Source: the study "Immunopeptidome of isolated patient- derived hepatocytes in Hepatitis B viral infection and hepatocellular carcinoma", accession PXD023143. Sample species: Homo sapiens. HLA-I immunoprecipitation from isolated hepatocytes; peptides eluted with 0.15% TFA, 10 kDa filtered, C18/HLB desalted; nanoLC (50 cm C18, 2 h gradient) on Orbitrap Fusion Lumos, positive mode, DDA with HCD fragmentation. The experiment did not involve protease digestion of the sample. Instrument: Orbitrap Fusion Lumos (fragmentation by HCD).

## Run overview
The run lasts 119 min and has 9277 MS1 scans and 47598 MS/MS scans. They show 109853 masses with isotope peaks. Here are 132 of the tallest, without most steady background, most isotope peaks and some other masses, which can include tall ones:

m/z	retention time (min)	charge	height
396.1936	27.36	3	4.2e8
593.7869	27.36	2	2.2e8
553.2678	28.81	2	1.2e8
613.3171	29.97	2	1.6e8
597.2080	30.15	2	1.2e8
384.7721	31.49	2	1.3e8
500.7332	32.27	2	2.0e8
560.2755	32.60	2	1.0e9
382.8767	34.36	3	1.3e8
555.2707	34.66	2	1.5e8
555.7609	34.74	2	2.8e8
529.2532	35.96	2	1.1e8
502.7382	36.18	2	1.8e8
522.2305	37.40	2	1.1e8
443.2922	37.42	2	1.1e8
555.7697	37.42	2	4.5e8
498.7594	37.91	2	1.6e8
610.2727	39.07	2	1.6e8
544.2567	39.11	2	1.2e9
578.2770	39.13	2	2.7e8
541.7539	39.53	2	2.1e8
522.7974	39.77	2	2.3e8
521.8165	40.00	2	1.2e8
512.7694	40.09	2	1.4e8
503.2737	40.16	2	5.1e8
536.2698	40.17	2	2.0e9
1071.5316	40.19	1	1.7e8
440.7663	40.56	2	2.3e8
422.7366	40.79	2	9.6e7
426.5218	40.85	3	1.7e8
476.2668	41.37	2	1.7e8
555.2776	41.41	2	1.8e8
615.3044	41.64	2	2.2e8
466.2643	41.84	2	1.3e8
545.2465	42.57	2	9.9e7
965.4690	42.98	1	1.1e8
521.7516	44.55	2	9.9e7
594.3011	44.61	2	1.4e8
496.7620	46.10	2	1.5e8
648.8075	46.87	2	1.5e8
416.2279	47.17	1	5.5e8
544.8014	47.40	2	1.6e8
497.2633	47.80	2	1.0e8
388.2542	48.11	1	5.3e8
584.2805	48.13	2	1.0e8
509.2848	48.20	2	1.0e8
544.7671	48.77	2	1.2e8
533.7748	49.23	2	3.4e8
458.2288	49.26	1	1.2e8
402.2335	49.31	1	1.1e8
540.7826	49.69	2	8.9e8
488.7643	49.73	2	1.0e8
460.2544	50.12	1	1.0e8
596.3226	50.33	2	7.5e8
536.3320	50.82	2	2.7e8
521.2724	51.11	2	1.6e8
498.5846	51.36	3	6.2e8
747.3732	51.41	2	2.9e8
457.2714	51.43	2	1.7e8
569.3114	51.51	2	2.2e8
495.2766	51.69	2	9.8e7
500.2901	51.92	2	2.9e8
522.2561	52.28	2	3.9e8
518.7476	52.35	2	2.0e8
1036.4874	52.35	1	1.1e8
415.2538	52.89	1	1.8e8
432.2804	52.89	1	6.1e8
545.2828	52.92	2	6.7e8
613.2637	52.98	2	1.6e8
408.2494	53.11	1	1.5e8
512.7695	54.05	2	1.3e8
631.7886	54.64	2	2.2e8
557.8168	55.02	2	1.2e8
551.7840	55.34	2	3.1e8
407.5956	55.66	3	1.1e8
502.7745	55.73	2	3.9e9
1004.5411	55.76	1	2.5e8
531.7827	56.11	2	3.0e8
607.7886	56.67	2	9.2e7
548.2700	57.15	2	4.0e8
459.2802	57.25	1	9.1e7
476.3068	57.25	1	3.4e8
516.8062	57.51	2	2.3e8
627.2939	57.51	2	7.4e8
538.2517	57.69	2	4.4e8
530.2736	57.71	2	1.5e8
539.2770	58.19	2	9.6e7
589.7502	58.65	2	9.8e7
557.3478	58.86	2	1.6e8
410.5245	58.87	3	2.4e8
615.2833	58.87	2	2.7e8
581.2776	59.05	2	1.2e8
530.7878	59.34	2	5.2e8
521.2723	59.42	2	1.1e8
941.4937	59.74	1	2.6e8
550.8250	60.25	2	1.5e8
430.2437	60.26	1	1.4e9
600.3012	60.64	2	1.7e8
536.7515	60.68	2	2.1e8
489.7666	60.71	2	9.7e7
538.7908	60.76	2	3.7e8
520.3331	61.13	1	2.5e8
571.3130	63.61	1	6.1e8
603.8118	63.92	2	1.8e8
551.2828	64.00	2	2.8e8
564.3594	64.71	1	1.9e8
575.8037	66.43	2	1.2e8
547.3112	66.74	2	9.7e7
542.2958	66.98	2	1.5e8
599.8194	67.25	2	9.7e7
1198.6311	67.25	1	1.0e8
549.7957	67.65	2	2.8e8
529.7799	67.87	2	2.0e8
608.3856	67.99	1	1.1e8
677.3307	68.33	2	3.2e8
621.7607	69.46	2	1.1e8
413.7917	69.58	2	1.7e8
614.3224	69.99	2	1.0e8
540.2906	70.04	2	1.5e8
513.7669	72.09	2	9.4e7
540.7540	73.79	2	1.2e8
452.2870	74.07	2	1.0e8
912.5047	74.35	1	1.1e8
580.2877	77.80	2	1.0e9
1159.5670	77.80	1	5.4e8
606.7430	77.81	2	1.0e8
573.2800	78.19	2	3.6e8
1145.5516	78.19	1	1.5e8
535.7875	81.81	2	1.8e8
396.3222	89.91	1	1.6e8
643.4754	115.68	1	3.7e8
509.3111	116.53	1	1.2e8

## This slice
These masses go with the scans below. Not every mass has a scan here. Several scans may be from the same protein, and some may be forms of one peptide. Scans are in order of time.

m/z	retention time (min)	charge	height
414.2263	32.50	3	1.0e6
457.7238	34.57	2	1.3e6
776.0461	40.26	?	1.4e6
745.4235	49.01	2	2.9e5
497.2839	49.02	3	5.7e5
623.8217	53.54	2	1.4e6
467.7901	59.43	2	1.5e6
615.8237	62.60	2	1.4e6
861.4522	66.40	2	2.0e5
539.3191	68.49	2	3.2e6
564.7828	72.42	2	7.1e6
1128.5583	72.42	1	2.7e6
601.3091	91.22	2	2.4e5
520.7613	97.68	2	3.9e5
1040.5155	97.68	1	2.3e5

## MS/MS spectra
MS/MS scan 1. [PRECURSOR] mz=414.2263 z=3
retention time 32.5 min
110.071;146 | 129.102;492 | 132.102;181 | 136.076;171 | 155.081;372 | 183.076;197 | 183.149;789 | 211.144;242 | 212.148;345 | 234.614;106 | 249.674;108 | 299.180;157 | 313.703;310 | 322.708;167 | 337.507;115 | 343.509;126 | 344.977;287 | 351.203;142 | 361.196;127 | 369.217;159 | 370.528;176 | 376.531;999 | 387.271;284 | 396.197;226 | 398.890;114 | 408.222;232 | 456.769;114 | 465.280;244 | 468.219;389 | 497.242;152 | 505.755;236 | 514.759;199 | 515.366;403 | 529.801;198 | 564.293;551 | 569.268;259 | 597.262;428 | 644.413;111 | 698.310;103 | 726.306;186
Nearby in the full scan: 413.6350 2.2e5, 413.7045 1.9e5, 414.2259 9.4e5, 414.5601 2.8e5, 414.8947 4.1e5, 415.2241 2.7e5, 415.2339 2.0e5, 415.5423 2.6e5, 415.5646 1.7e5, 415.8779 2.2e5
Peak labels: y1 = 132.102 | a2 = 155.081 | b2 = 183.076 | b4++ = 234.614 | y4-NH3++ = 249.674 | y5-H2O++ = 313.703 | y5++ = 322.708 | y3 = 387.271 | precursor-H2O+++ = 408.222 | y7-NH3++ = 456.769 | y7++ = 465.280 | b4 = 468.219 | b8-NH3++ = 497.242 | b8++ = 505.755 | y4 = 515.366 | y8++ = 529.801 | a5 = 569.268 | b5 = 597.262 | y5 = 644.413 | a6 = 698.310 | b6 = 726.306
Likeliest peptide: [Gln->pyro-Glu]-QAEREEKRVL
Confidence in the match: firm, 99%

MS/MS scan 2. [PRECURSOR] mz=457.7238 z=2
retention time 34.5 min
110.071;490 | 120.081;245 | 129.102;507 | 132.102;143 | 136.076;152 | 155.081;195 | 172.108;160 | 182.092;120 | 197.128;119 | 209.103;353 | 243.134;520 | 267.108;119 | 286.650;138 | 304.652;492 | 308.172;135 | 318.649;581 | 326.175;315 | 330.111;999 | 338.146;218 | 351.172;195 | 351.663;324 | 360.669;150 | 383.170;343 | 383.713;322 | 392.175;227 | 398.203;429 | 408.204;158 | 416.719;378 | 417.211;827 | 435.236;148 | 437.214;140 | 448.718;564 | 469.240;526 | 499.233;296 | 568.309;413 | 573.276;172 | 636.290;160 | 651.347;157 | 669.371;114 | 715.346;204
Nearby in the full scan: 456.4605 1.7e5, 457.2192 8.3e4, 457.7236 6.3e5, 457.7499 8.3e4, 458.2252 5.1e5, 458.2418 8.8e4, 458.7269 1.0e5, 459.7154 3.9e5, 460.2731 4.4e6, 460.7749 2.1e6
Peak labels: imm H = 110.071 | y1 = 132.102 | a2 = 172.108 | b2-H2O = 182.092 | internal-AH = 209.103 | y2-H2O = 243.134 | internal-HE = 267.108 | internal-VAH = 308.172 | b6-H2O++ = 318.649 | b3-NH3 = 330.111 | internal-AHE = 338.146 | b7-H2O++ = 383.170 | b7++ = 392.175 | y3 = 398.203 | internal-VAHE = 437.214 | precursor-H2O++ = 448.718 | y4 = 469.240 | b5-H2O = 499.233 | y5 = 568.309 | b6-H2O = 636.290 | y6-CH4SO = 651.347 | y6 = 715.346
Likeliest peptide: QAM[Oxidation]VAHEL
Confidence in the match: firm, 99%

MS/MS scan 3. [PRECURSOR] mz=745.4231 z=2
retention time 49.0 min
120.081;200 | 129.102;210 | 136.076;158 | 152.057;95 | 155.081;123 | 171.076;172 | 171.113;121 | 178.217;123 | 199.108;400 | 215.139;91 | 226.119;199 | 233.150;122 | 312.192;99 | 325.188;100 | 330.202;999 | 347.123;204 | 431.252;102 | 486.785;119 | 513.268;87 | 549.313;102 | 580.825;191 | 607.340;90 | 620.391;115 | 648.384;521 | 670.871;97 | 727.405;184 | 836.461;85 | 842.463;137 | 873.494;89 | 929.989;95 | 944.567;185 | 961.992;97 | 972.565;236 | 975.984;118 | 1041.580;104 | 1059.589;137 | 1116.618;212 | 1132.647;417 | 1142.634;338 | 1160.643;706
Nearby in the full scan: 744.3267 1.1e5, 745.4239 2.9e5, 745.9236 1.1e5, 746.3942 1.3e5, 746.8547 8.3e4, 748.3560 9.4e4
Peak labels: imm Y = 136.076 | internal-TP-CO = 171.113 | internal-TP = 199.108 | y2-H2O = 215.139 | internal-PQ = 226.119 | y2 = 233.150 | y3-H2O = 312.192 | internal-VPQ = 325.188 | y3 = 330.202 | y4 = 431.252 | b8++ = 486.785 | internal-PQVST = 513.268 | b4 = 549.313 | b10++ = 580.825 | a5 = 620.391 | b5 = 648.384 | b12-H2O++ = 670.871 | y7-H2O = 727.405 | y8 = 842.463 | b7 = 873.494 | a8 = 944.567 | b8 = 972.565 | b9-H2O = 1041.580 | b9 = 1059.589 | a10 = 1132.647 | b10-H2O = 1142.634 | b10 = 1160.643
Likeliest peptide: YTRKVPQVSTPTL
Confidence in the match: firm, 99%

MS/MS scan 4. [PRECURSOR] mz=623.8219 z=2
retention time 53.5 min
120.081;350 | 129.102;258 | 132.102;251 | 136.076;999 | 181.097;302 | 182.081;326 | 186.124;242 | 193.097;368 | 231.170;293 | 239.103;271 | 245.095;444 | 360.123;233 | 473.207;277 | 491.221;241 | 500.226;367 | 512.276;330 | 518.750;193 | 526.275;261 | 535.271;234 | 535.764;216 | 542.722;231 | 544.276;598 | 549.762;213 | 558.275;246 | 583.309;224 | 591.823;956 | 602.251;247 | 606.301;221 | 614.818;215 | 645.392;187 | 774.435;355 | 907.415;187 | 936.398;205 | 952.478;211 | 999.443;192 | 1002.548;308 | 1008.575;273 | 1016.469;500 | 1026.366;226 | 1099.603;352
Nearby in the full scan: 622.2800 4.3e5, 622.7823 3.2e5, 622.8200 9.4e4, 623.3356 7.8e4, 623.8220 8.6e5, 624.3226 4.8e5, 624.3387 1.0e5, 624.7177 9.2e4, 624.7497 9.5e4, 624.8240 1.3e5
Peak labels: y1 = 132.102 | b2-CH4SO = 181.097 | y2 = 231.170 | b2 = 245.095 | b3 = 360.123 | b4 = 473.207 | b9-NH3++ = 500.226 | b10-NH3++ = 549.762 | b10++ = 558.275 | internal-PDIEK = 583.309 | precursor-CH4SO++ = 591.823 | b5 = 602.251 | precursor-H2O++ = 614.818 | y6 = 645.392 | y7 = 774.435 | b9-CH4SO = 952.478 | b9-NH3 = 999.443 | y9 = 1002.548 | b9 = 1016.469 | y10 = 1099.603
Likeliest peptide: M[Oxidation]PDIEKTANVL
Confidence in the match: firm, 99%

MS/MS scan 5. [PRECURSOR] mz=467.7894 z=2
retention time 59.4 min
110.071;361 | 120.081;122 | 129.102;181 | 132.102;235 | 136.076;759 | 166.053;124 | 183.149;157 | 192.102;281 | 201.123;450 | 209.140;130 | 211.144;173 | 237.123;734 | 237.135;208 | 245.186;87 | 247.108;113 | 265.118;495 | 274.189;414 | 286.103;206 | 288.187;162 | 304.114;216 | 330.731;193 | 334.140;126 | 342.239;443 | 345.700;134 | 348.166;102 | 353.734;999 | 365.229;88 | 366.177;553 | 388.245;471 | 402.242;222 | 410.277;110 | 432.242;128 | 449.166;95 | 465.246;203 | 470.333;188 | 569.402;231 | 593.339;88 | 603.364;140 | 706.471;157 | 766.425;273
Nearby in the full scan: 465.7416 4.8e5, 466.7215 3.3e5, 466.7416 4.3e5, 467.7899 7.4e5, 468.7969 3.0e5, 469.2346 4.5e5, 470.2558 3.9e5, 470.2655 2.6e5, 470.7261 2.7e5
Peak labels: imm H = 110.071 | y1 = 132.102 | internal-PL-CO = 183.149 | a2 = 201.123 | internal-HV-CO = 209.140 | internal-PL = 211.144 | internal-HV = 237.135 | y2 = 245.186 | y3 = 342.239 | b6++ = 345.700 | b3-H2O = 348.166 | y6++ = 353.734 | internal-HVK = 365.229 | b3 = 366.177 | b7++ = 402.242 | y7++ = 410.277 | b4 = 465.246 | y4 = 470.333 | y5 = 569.402 | b5 = 593.339
Likeliest peptide: DLHVKPLL
Confidence in the match: firm, 99%

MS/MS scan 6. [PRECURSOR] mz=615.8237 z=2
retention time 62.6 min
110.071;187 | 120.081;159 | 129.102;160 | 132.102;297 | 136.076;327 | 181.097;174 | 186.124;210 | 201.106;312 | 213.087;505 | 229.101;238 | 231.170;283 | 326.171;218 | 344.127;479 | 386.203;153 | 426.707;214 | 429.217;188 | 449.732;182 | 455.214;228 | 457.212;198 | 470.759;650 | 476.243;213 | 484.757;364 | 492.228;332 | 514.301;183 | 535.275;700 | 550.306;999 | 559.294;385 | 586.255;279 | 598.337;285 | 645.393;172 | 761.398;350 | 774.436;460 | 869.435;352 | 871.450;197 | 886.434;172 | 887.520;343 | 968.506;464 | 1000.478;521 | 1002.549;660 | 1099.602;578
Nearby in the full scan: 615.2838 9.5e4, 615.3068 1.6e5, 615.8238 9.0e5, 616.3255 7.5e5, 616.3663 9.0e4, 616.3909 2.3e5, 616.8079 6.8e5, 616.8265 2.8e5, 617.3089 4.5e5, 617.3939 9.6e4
Against scan 4, this peptide measures about 16.00 Da lighter. The peaks in common include that scan's y1, y2, y6, y7, y9 and y10. Moved by the same mass: that scan's b2 to 229.101, b3 to 344.127, b4 to 457.212, b5 to 586.255, b9 to 1000.478.
Peak labels: y1 = 132.102 | a2 = 201.106 | internal-PD = 213.087 | b2 = 229.101 | y2 = 231.170 | internal-PDI = 326.171 | b3 = 344.127 | internal-TANV = 386.203 | a4 = 429.217 | internal-PDIE = 455.214 | b4 = 457.212 | b9-NH3++ = 492.228 | y10++ = 550.306 | b5 = 586.255 | y6 = 645.393 | y7 = 774.436 | b8 = 886.434 | y8 = 887.520 | b9 = 1000.478 | y9 = 1002.549 | y10 = 1099.602
Likeliest peptide: MPDIEKTANVL
Confidence in the match: firm, 99%

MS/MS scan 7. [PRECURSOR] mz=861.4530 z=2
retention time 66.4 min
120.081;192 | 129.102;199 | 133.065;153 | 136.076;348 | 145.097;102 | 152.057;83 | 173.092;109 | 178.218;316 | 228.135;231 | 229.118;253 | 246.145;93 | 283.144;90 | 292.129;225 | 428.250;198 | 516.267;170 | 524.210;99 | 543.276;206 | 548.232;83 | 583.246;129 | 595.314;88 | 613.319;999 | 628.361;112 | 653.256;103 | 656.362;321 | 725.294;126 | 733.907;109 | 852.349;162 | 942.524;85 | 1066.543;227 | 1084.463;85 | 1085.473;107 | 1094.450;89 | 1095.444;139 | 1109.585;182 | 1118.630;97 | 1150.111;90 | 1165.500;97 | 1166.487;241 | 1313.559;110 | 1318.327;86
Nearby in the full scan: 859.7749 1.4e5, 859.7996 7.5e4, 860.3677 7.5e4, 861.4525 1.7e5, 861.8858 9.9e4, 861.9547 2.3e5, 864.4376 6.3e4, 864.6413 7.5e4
Peak labels: b2 = 229.118 | internal-KDAI = 428.250 | y5 = 516.267 | b5 = 543.276 | y6-H2O = 595.314 | y6 = 613.319 | b6 = 656.362 | y10 = 1066.543 | b10 = 1109.585
Likeliest peptide: VEKDAIPENLPPLTAD
Confidence in the match: good, 90%

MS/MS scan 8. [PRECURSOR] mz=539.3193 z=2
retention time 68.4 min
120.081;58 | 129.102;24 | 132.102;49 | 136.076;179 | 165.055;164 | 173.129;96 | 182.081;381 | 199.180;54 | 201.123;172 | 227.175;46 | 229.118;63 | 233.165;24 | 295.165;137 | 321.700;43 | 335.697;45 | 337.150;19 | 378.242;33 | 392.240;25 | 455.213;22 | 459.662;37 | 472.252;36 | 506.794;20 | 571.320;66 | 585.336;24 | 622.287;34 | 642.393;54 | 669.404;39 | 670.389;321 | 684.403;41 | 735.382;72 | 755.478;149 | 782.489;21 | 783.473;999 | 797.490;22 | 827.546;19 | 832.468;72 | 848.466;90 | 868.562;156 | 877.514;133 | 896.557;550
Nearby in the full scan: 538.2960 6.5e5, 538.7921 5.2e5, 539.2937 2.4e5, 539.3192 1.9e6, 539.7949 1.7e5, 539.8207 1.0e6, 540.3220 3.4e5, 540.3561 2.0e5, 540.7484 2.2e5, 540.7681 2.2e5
Peak labels: imm Y = 136.076 | a2 = 173.129 | y1 = 182.081 | internal-LL-CO = 199.180 | b2 = 201.123 | internal-LL = 227.175 | y2 = 295.165 | b6++ = 335.697 | b7++ = 392.240 | b4 = 472.252 | b5 = 571.320 | a6 = 642.393 | b6 = 670.389 | a7 = 755.478 | b7 = 783.473 | a8 = 868.562 | y7 = 877.514 | b8 = 896.557
Likeliest peptide: TVDRVVLLY
Confidence in the match: firm, 99%

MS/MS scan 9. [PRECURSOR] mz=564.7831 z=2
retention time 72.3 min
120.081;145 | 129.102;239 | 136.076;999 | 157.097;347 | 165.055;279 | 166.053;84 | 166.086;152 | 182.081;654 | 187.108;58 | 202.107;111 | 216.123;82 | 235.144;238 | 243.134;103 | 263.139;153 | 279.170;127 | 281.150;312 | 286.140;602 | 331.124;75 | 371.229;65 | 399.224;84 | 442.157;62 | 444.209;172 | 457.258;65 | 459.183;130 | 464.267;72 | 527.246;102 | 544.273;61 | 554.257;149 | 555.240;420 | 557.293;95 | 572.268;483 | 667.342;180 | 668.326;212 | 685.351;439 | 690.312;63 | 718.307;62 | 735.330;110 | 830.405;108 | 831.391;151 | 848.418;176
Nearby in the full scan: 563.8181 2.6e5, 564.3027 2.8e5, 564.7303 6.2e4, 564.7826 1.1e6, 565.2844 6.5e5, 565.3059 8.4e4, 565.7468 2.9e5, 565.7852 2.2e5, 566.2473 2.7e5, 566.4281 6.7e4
Peak labels: imm Y = 136.076 | y1 = 182.081 | y2-H2O = 263.139 | y2 = 281.150 | internal-TDN = 331.124 | b4-NH3 = 442.157 | y3 = 444.209 | b4 = 459.183 | a5 = 544.273 | b5-H2O = 554.257 | b5-NH3 = 555.240 | y4 = 557.293 | b5 = 572.268 | b6-H2O = 667.342 | b6-NH3 = 668.326 | b6 = 685.351 | b7-H2O = 830.405 | b7-NH3 = 831.391 | b7 = 848.418
Likeliest peptide: QTDNIIYVY
Confidence in the match: firm, 99%

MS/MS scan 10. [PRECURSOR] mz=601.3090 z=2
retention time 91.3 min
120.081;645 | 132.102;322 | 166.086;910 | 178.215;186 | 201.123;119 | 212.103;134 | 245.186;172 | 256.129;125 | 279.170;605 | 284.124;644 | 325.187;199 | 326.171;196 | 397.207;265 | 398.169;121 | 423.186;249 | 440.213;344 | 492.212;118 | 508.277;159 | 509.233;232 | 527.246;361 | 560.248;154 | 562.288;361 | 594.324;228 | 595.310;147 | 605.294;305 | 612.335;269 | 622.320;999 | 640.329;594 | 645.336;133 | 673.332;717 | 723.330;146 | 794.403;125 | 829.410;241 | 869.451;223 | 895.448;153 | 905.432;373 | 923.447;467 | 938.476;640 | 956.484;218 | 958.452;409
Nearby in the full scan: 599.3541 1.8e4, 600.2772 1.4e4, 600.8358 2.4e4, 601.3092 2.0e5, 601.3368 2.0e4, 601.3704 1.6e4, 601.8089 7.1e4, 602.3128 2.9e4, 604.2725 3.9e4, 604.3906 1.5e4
Peak labels: imm F = 120.081 | y1 = 166.086 | internal-SL = 201.123 | b2 = 212.103 | y2 = 279.170 | internal-PGE = 284.124 | b3 = 325.187 | internal-PID = 326.171 | internal-LPGE = 397.207 | b4-NH3 = 423.186 | b4 = 440.213 | b5-H2O = 509.233 | b5 = 527.246 | y5 = 562.288 | a6 = 612.335 | b6-H2O = 622.320 | b6 = 640.329 | b8 = 794.403 | a9 = 895.448 | b9-H2O = 905.432 | b9 = 923.447
Likeliest peptide: NPIDSLPGELF
Confidence in the match: firm, 99%

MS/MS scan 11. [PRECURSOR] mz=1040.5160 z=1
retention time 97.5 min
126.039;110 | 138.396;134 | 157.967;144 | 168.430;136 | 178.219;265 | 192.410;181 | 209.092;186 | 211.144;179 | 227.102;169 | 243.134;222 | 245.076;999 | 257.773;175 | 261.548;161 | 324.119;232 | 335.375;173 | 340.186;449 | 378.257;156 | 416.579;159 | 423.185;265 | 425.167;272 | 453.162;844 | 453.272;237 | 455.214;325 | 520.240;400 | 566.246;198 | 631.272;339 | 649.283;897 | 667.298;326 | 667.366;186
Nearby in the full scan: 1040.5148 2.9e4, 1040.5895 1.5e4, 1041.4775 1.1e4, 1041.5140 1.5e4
Peak labels: b2 = 209.092 | y2-H2O = 243.134 | b3 = 324.119 | a4 = 425.167 | b4 = 453.162 | internal-PDEL = 455.214 | b5 = 566.246 | b6-H2O = 649.283 | b6 = 667.298
Likeliest peptide: [Gln->pyro-Glu]-QPDELTLEL
Confidence in the match: firm, 99%

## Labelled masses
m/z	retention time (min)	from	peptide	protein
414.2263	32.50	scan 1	[Gln->pyro-Glu]-QAEREEKRVL	SNRPB
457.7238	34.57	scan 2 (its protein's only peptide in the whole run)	QAM[Oxidation]VAHEL	CPTP (rests on one peptide)
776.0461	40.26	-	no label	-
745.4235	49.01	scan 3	YTRKVPQVSTPTL	ALB of Bos taurus, a contaminant
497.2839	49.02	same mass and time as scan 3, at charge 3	YTRKVPQVSTPTL	ALB of Bos taurus, a contaminant
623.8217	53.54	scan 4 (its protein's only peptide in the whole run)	M[Oxidation]PDIEKTANVL	DNAH6 (rests on one peptide)
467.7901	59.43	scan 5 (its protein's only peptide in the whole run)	DLHVKPLL	ENPEP (rests on one peptide)
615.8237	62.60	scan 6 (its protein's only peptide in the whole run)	MPDIEKTANVL	DNAH6 (rests on one peptide)
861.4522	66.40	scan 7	VEKDAIPENLPPLTAD	ALB of Bos taurus, a contaminant
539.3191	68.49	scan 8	TVDRVVLLY	IFT172
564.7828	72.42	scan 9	QTDNIIYVY	IFT172
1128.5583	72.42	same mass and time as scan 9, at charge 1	QTDNIIYVY	IFT172
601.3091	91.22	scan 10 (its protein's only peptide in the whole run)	NPIDSLPGELF	SAMTOR (rests on one peptide)
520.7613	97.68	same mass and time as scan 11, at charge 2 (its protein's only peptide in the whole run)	[Gln->pyro-Glu]-QPDELTLEL	NGEF (rests on one peptide)
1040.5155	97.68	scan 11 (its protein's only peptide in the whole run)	[Gln->pyro-Glu]-QPDELTLEL	NGEF (rests on one peptide)

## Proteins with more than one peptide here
- Scans 3 and 7: 2 peptides of Albumin (ALB, P02769, Bos taurus), a common contaminant. These scans cover residues 316-331 and 434-446 of its 607 residues.
- Scans 8 and 9: 2 peptides of Intraflagellar transport protein 172 homolog (IFT172, Q9UG01). These scans cover residues 35-43 and 85-93 of its 1749 residues.